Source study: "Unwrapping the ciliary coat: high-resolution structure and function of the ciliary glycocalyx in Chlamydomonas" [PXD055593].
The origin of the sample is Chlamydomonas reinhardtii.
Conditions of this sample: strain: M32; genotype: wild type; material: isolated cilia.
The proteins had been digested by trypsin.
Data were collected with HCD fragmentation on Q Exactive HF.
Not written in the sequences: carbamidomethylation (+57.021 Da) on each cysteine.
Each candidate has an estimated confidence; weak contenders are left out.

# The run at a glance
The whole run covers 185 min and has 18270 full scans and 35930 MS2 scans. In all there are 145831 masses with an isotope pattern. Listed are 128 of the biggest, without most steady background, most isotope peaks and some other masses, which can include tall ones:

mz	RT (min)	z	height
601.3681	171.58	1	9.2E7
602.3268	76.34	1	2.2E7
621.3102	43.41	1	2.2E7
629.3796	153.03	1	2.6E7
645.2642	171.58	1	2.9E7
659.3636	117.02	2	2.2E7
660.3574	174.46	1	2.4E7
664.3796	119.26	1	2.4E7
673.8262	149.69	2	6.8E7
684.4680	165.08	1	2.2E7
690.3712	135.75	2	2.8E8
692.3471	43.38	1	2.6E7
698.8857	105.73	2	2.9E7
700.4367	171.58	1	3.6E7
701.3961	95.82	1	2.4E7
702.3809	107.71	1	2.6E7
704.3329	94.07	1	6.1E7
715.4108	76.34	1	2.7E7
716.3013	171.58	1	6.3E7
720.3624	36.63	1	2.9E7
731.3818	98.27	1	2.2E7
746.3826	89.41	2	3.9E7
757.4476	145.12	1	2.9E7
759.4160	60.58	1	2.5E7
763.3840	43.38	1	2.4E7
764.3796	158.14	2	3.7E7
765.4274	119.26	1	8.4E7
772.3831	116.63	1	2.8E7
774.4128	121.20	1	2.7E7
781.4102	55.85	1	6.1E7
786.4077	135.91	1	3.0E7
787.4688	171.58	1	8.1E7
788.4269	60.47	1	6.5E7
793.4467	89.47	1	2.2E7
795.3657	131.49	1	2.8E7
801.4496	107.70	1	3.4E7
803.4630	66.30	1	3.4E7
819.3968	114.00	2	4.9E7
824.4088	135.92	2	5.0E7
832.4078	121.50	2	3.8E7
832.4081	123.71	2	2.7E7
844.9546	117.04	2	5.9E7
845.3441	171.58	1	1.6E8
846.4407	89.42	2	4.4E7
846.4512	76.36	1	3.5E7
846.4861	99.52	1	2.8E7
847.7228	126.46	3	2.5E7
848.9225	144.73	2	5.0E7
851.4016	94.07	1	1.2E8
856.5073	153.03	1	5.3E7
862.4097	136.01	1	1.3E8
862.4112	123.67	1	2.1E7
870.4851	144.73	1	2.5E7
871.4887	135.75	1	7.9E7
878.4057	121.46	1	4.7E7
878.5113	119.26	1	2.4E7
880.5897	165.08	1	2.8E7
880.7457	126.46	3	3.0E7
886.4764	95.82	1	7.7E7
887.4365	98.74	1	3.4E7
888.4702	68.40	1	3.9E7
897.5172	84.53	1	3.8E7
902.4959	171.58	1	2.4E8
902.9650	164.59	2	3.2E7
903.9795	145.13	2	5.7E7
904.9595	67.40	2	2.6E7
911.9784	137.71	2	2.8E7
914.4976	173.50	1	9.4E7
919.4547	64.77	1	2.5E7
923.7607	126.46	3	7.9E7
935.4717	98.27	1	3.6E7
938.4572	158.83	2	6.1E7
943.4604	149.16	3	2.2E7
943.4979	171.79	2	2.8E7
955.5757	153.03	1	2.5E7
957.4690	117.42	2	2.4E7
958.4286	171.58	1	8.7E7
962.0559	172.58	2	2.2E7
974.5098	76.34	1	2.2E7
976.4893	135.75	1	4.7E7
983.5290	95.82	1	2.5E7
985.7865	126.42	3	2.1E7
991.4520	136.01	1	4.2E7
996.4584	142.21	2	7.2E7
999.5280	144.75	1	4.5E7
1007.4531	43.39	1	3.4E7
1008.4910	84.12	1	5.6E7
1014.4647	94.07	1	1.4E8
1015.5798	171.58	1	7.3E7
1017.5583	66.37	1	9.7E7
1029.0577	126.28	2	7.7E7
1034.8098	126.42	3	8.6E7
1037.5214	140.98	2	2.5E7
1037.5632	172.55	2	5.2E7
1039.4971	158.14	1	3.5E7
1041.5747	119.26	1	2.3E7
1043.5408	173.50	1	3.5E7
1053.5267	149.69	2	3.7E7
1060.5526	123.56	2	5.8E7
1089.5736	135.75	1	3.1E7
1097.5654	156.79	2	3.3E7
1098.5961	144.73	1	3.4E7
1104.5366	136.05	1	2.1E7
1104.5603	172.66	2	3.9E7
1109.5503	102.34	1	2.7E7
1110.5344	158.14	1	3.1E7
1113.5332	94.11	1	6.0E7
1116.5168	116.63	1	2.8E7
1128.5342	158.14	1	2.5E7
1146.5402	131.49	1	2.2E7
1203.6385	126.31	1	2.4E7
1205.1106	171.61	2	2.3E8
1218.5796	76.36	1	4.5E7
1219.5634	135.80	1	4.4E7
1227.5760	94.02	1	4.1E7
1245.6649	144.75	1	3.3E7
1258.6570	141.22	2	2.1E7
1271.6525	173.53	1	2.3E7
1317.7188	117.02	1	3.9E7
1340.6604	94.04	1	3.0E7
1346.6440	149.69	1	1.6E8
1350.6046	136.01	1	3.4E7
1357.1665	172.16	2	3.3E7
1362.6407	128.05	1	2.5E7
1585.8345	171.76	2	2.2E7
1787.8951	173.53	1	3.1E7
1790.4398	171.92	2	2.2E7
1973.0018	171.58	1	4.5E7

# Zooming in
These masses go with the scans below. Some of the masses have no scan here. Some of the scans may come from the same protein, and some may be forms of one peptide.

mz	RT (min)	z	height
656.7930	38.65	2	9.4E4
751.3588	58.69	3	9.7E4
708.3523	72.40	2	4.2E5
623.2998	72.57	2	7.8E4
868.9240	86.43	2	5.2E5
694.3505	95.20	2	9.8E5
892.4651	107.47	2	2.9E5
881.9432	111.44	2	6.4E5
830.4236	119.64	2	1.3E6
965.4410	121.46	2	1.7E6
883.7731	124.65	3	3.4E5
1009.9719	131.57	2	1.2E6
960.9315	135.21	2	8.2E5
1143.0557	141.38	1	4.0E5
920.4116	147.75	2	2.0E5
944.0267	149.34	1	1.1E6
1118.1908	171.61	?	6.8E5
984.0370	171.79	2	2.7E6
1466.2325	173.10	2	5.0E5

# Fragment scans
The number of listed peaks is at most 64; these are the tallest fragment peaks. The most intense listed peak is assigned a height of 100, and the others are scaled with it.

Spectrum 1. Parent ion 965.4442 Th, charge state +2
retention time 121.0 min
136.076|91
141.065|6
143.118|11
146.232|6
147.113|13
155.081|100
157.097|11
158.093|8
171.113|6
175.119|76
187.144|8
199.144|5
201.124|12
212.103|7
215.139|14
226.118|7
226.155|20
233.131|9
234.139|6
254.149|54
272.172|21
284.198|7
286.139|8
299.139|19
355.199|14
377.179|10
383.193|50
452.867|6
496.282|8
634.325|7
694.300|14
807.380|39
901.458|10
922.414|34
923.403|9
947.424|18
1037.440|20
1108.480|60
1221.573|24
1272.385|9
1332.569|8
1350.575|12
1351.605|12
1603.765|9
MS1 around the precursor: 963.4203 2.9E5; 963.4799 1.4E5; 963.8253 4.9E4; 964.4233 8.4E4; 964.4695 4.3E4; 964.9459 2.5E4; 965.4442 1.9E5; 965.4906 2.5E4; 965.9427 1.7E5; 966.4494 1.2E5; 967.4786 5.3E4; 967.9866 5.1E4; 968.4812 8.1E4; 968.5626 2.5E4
Plausible peptides:
- YYPGVEIADDISTESDR - high, 99%
From: Uncharacterized protein (CHLRE_17g721250v5, A0A2K3CQB1)
Explained peaks: 155.081 int PG, 136.076 imm. Y, 175.119 y1, 1108.480 y10, 254.149 int PGV, 383.193 int PGVE, 807.380 y7, 922.414 y8, 1221.573 y11, 1037.440 y9, 299.139 a2, 694.300 y6, 201.124 int IS, 157.097 int GV, 377.179 y3, 1603.765 y15, 286.139 int GVE, 158.093 y1-NH3

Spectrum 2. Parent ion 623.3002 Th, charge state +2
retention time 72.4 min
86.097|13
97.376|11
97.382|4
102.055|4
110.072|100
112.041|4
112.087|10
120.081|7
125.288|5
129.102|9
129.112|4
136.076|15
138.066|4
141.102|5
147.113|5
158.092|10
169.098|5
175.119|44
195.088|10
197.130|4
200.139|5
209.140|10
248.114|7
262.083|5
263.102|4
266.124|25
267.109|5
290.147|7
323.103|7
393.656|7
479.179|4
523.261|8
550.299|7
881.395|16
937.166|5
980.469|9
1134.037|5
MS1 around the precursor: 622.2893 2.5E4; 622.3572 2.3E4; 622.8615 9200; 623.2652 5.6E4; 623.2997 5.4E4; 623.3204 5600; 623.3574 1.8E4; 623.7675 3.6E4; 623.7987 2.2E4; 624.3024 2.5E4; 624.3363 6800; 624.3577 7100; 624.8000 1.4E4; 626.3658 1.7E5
Plausible peptides:
- AGHVDTDFVER - medium, 80%
From: Uncharacterized protein (CHLRE_17g721250v5, A0A2K3CQB1), if the peptide is right
Explained peaks: 110.072 imm. H, 175.119 y1, 266.124 b3, 881.395 y7, 158.092 y1-NH3, 112.087 imm. R-NH3, 195.088 int GH, 980.469 y8, 550.299 y4, 120.081 imm. F, 248.114 b3-H2O, 479.179 int DTDF, 102.055 imm. E, 263.102 int DF, 129.112 imm. R

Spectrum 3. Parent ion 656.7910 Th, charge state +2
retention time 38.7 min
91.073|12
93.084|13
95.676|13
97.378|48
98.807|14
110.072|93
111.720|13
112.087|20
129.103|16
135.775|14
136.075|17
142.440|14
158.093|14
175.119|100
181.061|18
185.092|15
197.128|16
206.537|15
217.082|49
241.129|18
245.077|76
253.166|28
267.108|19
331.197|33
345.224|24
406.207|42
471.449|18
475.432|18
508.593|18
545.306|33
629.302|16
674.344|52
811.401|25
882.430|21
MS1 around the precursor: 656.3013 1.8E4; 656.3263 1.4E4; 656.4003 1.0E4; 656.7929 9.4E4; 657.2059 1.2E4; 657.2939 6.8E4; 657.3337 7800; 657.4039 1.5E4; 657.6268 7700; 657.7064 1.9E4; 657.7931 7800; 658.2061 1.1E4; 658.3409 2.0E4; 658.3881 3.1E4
Plausible peptides:
- DEADAHEAEAVR - high, 99%
From: Uncharacterized protein (CHLRE_17g740261v5, A0A2K3CRP4)
Explained peaks: 175.119 y1, 110.072 imm. H, 245.077 b2, 674.344 y6, 217.082 a2, 406.207 y7^2, 545.306 y5, 811.401 y7, 345.224 y3, 882.430 y8, 112.087 imm. R-NH3, 267.108 int HE, 158.093 y1-NH3

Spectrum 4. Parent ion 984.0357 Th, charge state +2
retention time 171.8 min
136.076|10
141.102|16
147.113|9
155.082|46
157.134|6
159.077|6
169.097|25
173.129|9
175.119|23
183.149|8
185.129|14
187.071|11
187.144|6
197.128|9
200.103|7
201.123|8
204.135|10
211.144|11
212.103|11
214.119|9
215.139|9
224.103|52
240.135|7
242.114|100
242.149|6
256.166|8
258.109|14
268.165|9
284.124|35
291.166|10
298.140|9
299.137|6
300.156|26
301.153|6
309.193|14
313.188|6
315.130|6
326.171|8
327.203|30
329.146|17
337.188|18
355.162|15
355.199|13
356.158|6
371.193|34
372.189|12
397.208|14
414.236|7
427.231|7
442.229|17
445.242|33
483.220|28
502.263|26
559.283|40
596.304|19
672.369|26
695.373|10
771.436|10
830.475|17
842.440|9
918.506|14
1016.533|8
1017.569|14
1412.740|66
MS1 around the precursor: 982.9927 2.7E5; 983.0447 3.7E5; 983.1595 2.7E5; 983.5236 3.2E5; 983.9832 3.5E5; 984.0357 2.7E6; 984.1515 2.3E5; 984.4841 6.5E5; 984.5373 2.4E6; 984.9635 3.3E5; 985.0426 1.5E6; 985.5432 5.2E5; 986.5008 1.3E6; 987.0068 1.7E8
Plausible peptides:
- DALAAIPAEVADTEVAAALR - fairly high, 90%
From: Uncharacterized protein (CHLRE_17g740261v5, A0A2K3CRP4)
Explained peaks: 1412.740 y14, 371.193 b4, 300.156 b3, 175.119 y1, 830.475 y8, 442.229 b5, 187.071 b2, 1016.533 y10, 414.236 a5, 159.077 a2

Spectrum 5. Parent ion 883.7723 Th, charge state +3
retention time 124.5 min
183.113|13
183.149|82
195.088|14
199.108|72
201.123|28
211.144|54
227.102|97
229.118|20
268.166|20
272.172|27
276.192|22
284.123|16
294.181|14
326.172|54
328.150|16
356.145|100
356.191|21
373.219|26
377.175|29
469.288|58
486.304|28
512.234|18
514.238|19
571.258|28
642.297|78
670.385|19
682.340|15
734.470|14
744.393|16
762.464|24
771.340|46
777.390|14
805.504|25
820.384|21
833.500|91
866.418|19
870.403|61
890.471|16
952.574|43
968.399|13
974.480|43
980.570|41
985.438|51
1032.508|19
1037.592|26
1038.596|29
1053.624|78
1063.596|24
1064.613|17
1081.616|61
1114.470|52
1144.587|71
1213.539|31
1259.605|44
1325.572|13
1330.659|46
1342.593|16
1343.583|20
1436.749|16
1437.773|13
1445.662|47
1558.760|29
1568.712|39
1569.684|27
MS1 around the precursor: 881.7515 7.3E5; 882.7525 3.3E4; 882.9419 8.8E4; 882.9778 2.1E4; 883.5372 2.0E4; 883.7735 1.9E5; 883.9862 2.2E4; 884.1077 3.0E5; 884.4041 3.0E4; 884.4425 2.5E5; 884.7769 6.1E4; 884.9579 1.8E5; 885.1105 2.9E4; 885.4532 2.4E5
Plausible peptides:
- AAGLRPPVAFTPEEVEDVEAGHSDR - high, 99%
From: Uncharacterized protein (CHLRE_17g740261v5, A0A2K3CRP4)
Explained peaks: 356.145 int PEE, 833.500 b9, 1053.624 a11, 642.297 y6, 1081.616 b11, 870.403 y8, 469.288 b5, 1114.470 y10, 985.438 y9, 771.340 y7, 952.574 a10, 980.570 b10, 1213.539 y11, 377.175 y3, 571.258 y5, 373.219 b8-NH3^2, 805.504 a9, 762.464 b8, 1063.596 b11-H2O, 268.166 int PVA, 514.238 y4, 328.150 int TPE, 1436.749 b14, 1342.593 y12, 294.181 int PPV, 734.470 a8, 968.399 y9-NH3, 1325.572 y12-NH3

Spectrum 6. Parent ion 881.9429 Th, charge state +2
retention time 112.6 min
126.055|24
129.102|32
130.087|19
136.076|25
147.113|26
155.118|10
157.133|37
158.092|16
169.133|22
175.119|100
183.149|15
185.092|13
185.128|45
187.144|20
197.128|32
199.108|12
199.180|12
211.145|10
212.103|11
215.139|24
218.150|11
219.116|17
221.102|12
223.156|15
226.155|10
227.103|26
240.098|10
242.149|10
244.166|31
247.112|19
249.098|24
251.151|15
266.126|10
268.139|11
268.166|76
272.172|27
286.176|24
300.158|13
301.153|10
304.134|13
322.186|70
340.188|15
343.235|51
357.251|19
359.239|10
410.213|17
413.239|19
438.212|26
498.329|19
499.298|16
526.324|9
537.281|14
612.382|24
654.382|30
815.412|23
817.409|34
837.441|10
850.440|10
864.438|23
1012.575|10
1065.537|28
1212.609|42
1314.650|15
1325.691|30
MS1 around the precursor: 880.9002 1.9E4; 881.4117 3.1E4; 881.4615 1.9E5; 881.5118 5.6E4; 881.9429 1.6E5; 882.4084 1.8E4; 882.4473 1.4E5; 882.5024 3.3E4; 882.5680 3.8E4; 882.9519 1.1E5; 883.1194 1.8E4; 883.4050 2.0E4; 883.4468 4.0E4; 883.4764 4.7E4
Plausible peptides:
- TAQHLFSQALEAYQR - fairly high, 90%
From: Uncharacterized protein (CHLRE_17g740261v5, A0A2K3CRP4)
Explained peaks: 175.119 y1, 1212.609 y10, 1325.691 y11, 1065.537 y9, 438.212 b4, 136.076 imm. Y, 158.092 y1-NH3, 537.281 y4, 301.153 b3, 850.440 y7

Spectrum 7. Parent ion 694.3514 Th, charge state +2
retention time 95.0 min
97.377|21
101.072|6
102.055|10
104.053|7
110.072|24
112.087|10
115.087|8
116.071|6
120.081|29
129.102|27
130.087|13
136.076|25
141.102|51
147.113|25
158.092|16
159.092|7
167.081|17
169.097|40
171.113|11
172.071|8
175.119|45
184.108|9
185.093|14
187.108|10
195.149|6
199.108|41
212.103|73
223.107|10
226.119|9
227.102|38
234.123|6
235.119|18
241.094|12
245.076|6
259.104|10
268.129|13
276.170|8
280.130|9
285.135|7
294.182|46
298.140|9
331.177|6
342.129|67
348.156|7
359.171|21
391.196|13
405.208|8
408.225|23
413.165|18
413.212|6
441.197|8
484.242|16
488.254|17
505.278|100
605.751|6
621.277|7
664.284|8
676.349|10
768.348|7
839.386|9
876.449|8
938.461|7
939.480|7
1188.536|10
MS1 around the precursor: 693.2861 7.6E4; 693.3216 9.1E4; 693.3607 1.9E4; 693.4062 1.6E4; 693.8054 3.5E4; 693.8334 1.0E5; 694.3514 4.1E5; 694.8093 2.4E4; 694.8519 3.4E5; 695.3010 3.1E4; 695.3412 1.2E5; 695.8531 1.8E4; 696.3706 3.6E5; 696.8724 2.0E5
Plausible peptides:
- APEDVGNSIPNFK - high, 99%
From: Uncharacterized protein (CHLRE_03g200700v5, A0A2K3DZF0)
Explained peaks: 505.278 y4, 342.129 int PED, 141.102 a2, 294.182 y2, 169.097 b2, 120.081 imm. F, 129.102 y1-H2O, 147.113 y1, 408.225 y3, 359.171 int PNF, 413.165 b4, 488.254 y4-NH3, 391.196 y3-NH3, 130.087 y1-NH3, 241.094 int GNS-H2O, 102.055 imm. E, 259.104 int GNS, 298.140 b3, 280.130 b3-H2O, 441.197 int PEDV, 876.449 y8, 276.170 y2-H2O

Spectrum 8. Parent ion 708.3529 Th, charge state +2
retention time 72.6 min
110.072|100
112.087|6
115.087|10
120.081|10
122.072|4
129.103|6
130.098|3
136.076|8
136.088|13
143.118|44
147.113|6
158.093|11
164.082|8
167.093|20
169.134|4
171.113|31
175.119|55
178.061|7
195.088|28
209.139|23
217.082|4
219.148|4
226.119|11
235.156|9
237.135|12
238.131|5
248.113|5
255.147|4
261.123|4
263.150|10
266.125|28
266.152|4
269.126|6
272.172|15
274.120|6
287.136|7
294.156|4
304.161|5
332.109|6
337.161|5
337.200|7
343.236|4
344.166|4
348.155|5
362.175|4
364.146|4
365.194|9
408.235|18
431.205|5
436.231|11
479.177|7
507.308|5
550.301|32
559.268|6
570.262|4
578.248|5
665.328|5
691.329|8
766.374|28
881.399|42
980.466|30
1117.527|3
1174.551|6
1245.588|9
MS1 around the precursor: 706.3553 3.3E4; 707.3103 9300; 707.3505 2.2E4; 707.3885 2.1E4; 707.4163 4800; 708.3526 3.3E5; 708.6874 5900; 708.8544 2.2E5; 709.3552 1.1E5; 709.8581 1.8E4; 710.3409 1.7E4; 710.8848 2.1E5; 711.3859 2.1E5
Plausible peptides:
- AVAGHVDTDFVER - high, 99%
From: Uncharacterized protein (CHLRE_17g721250v5, A0A2K3CQB1)
Explained peaks: 110.072 imm. H, 175.119 y1, 143.118 a2, 881.399 y7, 550.301 y4, 171.113 b2, 980.466 y8, 195.088 int GH, 266.125 int AGH, 766.374 y6, 209.139 int HV-CO, 167.093 int GH-CO, 408.235 a5, 237.135 int HV, 158.093 y1-NH3, 436.231 b5, 120.081 imm. F, 365.194 int VAGH, 1245.588 y11, 287.136 y2-NH3, 479.177 int DTDF, 1174.551 y10, 112.087 imm. R-NH3, 559.268 y9^2, 332.109 int DTD, 665.328 y5, 304.161 y2, 217.082 int DT, 294.156 int GHV, 1117.527 y9

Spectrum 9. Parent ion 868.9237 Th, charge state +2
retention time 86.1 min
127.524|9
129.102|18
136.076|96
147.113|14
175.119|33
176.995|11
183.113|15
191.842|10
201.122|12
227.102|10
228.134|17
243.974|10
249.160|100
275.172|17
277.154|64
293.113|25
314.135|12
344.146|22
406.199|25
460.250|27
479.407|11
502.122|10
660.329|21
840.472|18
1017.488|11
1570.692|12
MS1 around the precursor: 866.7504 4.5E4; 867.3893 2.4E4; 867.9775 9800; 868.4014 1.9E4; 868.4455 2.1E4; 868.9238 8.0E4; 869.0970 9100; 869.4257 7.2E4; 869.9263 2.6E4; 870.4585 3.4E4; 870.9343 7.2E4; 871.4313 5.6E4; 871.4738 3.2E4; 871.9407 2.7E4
Plausible peptides:
- LYEVQSDLEAEGQGAK - fairly high, 90%
From: Uncharacterized protein (CHLRE_17g740261v5, A0A2K3CRP4)
Explained peaks: 249.160 a2, 136.076 imm. Y, 277.154 b2, 460.250 y5, 406.199 b3, 293.113 int YE, 660.329 y7, 129.102 y1-H2O, 228.134 int VQ, 275.172 y3, 147.113 y1, 201.122 y2-NH3, 1017.488 y10

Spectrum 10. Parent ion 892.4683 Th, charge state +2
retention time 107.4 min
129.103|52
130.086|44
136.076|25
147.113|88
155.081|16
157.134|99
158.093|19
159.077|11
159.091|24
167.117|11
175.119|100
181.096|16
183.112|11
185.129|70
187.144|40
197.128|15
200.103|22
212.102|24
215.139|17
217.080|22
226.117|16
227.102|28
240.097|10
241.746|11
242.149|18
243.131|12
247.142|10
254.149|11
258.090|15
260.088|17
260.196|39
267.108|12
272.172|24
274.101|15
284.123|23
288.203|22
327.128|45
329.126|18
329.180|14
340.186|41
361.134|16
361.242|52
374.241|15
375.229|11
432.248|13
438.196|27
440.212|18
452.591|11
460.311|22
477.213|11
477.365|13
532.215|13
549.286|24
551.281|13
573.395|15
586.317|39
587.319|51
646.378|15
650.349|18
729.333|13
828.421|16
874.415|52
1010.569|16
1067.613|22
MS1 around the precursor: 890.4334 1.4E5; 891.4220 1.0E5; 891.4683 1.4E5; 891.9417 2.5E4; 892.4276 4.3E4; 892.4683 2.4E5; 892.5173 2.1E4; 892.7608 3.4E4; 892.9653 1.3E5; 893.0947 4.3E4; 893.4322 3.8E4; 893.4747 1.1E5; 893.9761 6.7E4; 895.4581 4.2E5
Plausible peptides:
- ALGSDTGDGPGGPELVTIK - high, 99%
From: Cilia- and flagella-associated protein 43 (CHLRE_16g691440v5, A0A2K3CWA0)
Explained peaks: 157.134 a2, 147.113 y1, 185.129 b2, 129.103 y1-H2O, 361.242 y3, 327.128 int GDGP, 130.086 y1-NH3, 340.186 int PEL, 260.196 y2, 438.196 int PGGPE, 212.102 int GPG, 284.123 int GPE, 460.311 y4, 1067.613 y11, 242.149 b3, 260.088 int GSD, 361.134 int GSDT, 1010.569 y10, 274.101 int DTG, 573.395 y5, 329.180 b4, 551.281 int PGGPEL, 167.117 b2-H2O

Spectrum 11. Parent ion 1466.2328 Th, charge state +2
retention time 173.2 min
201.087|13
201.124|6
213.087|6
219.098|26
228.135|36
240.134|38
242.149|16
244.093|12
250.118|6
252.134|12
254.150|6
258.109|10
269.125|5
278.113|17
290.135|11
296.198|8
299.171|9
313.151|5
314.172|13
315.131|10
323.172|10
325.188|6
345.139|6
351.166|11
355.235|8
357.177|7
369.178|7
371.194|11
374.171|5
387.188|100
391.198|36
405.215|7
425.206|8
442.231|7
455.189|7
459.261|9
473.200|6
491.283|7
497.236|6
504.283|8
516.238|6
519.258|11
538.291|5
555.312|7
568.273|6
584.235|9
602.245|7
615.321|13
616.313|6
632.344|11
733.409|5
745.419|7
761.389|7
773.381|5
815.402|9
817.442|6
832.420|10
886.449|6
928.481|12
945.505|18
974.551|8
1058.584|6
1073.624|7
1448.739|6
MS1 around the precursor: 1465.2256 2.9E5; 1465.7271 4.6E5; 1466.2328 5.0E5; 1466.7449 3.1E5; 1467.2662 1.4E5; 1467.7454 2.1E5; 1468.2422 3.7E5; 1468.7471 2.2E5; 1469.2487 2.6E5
Plausible peptides:
- INYLQLEALVQAVTAADQTGEGGAEPAAE at M+2 - medium, 80%
- INYLQLEALVQ[+0.9840]AVTAADQTGEGGAEPAAE at M+1 - very low, 5%
From: Uncharacterized protein (CHLRE_03g200700v5, A0A2K3DZF0)
Explained peaks for the first candidate: 387.188 y4, 240.134 int PAA, 228.135 b2, 391.198 b3, 219.098 y2, 945.505 b8, 278.113 int NY, 242.149 int LQ, 314.172 int LEA, 201.087 y2-H2O, 615.321 b5-NH3, 244.093 int DQ, 928.481 b8-NH3, 290.135 y3, 632.344 b5, 371.194 int QLE, 519.258 int NYLQ, 315.131 int ADQ, 258.109 int AAD, 299.171 int VQA, 355.235 int LQL, 504.283 b4, 405.215 int YLQ, 745.419 b6, 369.178 y4-H2O, 442.231 int QLEA, 201.124 int VT, 1058.584 b9, 250.118 int NY-CO, 345.139 int DQT, 374.171 b3-NH3

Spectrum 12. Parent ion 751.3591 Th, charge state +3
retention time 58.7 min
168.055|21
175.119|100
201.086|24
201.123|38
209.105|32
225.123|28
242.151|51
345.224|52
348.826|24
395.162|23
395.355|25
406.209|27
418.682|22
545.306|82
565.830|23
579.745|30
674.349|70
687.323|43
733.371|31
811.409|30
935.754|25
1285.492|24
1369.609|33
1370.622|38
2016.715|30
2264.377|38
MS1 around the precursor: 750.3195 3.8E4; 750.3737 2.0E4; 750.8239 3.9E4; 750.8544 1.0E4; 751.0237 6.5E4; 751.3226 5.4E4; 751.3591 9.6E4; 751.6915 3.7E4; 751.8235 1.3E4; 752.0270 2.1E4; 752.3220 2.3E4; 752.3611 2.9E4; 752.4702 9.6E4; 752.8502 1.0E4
Plausible peptides:
- LQEQHFRDEADAHEAEAVR at M+1 - fairly high, 90%
From: Uncharacterized protein (CHLRE_17g740261v5, A0A2K3CRP4)
Explained peaks: 175.119 y1, 545.306 y5, 674.349 y6, 345.224 y3, 242.151 b2, 1370.622 b11 M+1, 1369.609 b11, 209.105 int AH, 811.409 y7, 225.123 b2-NH3, 406.209 y7^2, 201.086 int EA

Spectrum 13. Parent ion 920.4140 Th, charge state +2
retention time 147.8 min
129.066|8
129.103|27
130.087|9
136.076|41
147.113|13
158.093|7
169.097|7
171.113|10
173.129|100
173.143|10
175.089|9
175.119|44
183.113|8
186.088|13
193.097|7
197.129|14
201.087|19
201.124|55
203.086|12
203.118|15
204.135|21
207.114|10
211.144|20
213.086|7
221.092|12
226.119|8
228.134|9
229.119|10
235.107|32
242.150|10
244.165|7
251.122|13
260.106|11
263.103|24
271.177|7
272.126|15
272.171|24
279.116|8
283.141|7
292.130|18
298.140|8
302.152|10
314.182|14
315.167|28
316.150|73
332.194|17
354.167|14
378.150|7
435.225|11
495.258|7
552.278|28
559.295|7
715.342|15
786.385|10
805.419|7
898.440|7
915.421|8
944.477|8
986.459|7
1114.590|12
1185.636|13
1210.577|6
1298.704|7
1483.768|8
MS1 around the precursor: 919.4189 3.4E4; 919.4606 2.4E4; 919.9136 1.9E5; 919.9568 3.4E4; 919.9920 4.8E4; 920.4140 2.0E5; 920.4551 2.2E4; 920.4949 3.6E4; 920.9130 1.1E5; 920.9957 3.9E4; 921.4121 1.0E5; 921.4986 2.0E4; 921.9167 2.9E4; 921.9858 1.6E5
Plausible peptides:
- SLDFMAGMAEAYGYQGK at M+1 - high, 99%
From: Uncharacterized protein (CHLRE_17g740261v5, A0A2K3CRP4)
Explained peaks: 173.129 a2, 316.150 b3, 201.124 b2, 136.076 imm. Y, 235.107 int AY, 315.167 y3-NH3, 552.278 y5, 129.103 y1-H2O, 263.103 int DF, 204.135 y2, 201.087 int AE, 292.130 int YQ, 332.194 y3, 715.342 y6, 272.126 int AEA, 314.182 y3-H2O, 147.113 y1, 251.122 int FM-CO, 186.088 int QG, 203.086 int MA, 221.092 int YG, 260.106 int MAG, 207.114 int AY-CO, 229.119 int LD, 786.385 y7, 130.087 y1-NH3, 175.089 int MA-CO, 279.116 int FM, 915.421 y8, 129.066 int AG, 298.140 b3-H2O, 183.113 b2-H2O, 495.258 y4, 158.093 int QG-CO, 986.459 y9, 193.097 int YG-CO

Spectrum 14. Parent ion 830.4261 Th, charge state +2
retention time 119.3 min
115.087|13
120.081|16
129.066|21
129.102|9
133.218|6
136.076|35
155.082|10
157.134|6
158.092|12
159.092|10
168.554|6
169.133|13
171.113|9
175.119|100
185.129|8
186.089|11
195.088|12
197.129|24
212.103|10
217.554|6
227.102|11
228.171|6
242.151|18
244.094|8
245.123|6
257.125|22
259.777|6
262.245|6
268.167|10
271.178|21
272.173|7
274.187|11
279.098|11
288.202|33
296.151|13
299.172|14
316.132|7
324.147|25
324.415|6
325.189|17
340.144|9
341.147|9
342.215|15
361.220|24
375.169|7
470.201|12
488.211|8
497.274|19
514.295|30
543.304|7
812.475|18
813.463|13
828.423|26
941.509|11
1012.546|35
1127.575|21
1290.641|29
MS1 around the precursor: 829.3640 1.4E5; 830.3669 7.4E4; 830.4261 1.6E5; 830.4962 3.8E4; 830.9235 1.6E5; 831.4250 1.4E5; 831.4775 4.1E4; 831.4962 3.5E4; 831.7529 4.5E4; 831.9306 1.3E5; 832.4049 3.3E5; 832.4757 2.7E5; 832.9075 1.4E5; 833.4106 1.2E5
Plausible peptides:
- AGAGLYDALGQEPELR - high, 99%
From: Uncharacterized protein (CHLRE_17g721250v5, A0A2K3CQB1)
Explained peaks: 175.119 y1, 1012.546 y9, 136.076 imm. Y, 288.202 y2, 514.295 y4, 1290.641 y11, 828.423 y7, 257.125 b4, 1127.575 y10, 271.178 y2-NH3, 129.066 b2, 497.274 y4-NH3, 242.151 int AGL, 299.172 int LGQ, 158.092 y1-NH3, 186.089 int GQ, 941.509 y8, 279.098 int YD, 227.102 int EP, 171.113 int GL, 185.129 int AL, 157.134 int AL-CO

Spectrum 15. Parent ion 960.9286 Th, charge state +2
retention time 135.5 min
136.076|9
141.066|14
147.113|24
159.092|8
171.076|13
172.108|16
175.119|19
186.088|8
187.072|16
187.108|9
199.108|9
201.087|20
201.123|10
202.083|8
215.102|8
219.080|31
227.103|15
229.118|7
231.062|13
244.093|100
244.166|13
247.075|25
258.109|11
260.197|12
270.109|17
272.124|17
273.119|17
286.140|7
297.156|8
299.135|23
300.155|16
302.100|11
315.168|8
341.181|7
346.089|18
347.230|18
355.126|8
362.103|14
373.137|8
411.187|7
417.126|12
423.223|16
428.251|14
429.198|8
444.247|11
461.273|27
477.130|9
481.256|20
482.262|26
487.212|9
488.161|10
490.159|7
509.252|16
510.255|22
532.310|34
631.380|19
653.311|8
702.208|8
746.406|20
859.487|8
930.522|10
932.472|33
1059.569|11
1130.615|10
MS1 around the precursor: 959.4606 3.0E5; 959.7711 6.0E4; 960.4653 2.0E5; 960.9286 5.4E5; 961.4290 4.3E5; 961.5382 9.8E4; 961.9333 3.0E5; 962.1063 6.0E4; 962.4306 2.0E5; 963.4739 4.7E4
Plausible peptides:
- AGDMDDDAAEAIDVANSLK - high, 99%
From: Uncharacterized protein (CHLRE_17g721250v5, A0A2K3CQB1)
Explained peaks: 244.093 b3, 532.310 y5, 461.273 y4, 147.113 y1, 746.406 y7, 631.380 y6, 347.230 y3, 346.089 int DDD, 273.119 int ANS, 272.124 int AAE, 300.155 int AID, 362.103 int DMD, 260.197 y2, 417.126 int DDDA, 258.109 int DAA, 1059.569 y10, 302.100 int DDA, 444.247 y4-NH3, 930.522 y9, 1130.615 y11, 477.130 int DMDD, 702.208 b7-H2O, 859.487 y8, 429.198 int EAID, 297.156 int NSL-H2O, 373.137 int DDAA, 315.168 int NSL, 490.159 b5, 286.140 int DVA

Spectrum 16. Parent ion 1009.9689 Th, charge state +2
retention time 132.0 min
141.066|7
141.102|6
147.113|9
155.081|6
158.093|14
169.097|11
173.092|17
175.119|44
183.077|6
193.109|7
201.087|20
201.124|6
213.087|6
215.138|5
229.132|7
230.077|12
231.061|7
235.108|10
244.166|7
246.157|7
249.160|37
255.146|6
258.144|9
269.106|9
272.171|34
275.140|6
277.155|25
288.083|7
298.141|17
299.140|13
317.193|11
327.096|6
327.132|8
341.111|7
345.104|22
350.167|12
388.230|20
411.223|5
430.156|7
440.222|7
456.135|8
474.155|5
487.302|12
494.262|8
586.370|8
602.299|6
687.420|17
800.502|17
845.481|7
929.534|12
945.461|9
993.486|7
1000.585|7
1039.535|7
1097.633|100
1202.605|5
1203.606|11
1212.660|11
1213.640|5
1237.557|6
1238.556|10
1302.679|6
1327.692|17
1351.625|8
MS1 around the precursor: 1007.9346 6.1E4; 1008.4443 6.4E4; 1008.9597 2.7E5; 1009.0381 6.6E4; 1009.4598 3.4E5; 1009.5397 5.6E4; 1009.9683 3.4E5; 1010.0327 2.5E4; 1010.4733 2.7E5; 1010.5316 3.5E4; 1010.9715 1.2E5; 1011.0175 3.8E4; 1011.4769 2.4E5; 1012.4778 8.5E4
Plausible peptides:
- AEGGDDFDDPAELTVVAAAR - high, 99%
From: Cilia- and flagella-associated protein 43 (CHLRE_16g691440v5, A0A2K3CWA0)
Explained peaks: 1097.633 y11, 175.119 y1, 345.104 int GGDD, 201.087 b2, 388.230 y4, 800.502 y8, 1327.692 y13, 173.092 a2, 298.141 int PAE, 687.420 y7, 158.093 y1-NH3, 487.302 y5, 230.077 int GGD, 929.534 y9, 1212.660 y12, 169.097 int PA, 317.193 y3, 586.370 y6, 246.157 y2, 288.083 int GDD, 1000.585 y10, 229.132 y2-NH3, 231.061 int DD, 430.156 b5, 213.087 int DP, 141.102 int PA-CO, 201.124 int TV, 183.077 b2-H2O, 411.223 int PAEL, 215.138 int LT

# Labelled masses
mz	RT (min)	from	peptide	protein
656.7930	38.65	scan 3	DEADAHEAEAVR	Uncharacterized protein (A0A2K3CRP4)
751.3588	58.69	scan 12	LQEQHFRDEADAHEAEAVR at M+1	Uncharacterized protein (A0A2K3CRP4)
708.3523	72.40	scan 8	AVAGHVDTDFVER	Uncharacterized protein (A0A2K3CQB1)
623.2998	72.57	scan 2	AGHVDTDFVER (uncertain)	Uncharacterized protein (A0A2K3CQB1), if the peptide is right
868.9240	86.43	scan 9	LYEVQSDLEAEGQGAK	Uncharacterized protein (A0A2K3CRP4)
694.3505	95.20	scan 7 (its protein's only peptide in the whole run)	APEDVGNSIPNFK	Uncharacterized protein (A0A2K3DZF0) (rests on one peptide)
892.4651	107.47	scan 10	ALGSDTGDGPGGPELVTIK	Cilia- and flagella-associated protein 43 (A0A2K3CWA0)
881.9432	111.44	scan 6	TAQHLFSQALEAYQR	Uncharacterized protein (A0A2K3CRP4)
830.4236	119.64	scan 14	AGAGLYDALGQEPELR	Uncharacterized protein (A0A2K3CQB1)
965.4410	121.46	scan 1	YYPGVEIADDISTESDR	Uncharacterized protein (A0A2K3CQB1)
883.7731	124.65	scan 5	AAGLRPPVAFTPEEVEDVEAGHSDR	Uncharacterized protein (A0A2K3CRP4)
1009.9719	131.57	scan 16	AEGGDDFDDPAELTVVAAAR	Cilia- and flagella-associated protein 43 (A0A2K3CWA0)
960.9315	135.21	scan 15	AGDMDDDAAEAIDVANSLK	Uncharacterized protein (A0A2K3CQB1)
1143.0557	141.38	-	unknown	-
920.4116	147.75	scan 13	SLDFMAGMAEAYGYQGK at M+1	Uncharacterized protein (A0A2K3CRP4)
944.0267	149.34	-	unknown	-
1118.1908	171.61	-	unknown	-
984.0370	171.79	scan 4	DALAAIPAEVADTEVAAALR	Uncharacterized protein (A0A2K3CRP4)
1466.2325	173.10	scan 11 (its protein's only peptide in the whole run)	INYLQLEALVQAVTAADQTGEGGAEPAAE at M+2 (uncertain)	Uncharacterized protein (A0A2K3DZF0) (rests on one peptide)

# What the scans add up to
- Scans 1, 8, 14 and 15: 4 peptides of Uncharacterized protein (CHLRE_17g721250v5, A0A2K3CQB1). These scans cover residues 46-62, 111-129, 146-161 and 167-179 of its 443 residues. Scan 2 may belong here too.
- Scans 3, 4, 5, 6, 9, 12 and 13: 7 peptides of Uncharacterized protein (CHLRE_17g740261v5, A0A2K3CRP4). These scans cover residues 201-216, 276-295, 334-358, 430-448, 497-513 and 615-629 of its 810 residues.
- Scans 7 and 11: 2 peptides of Uncharacterized protein (CHLRE_03g200700v5, A0A2K3DZF0). These scans cover residues 23-35 and 186-214 of its 214 residues.
- Scans 10 and 16: 2 peptides of Cilia- and flagella-associated protein 43 (CHLRE_16g691440v5, A0A2K3CWA0). These scans cover residues 652-670 and 845-864 of its 1950 residues.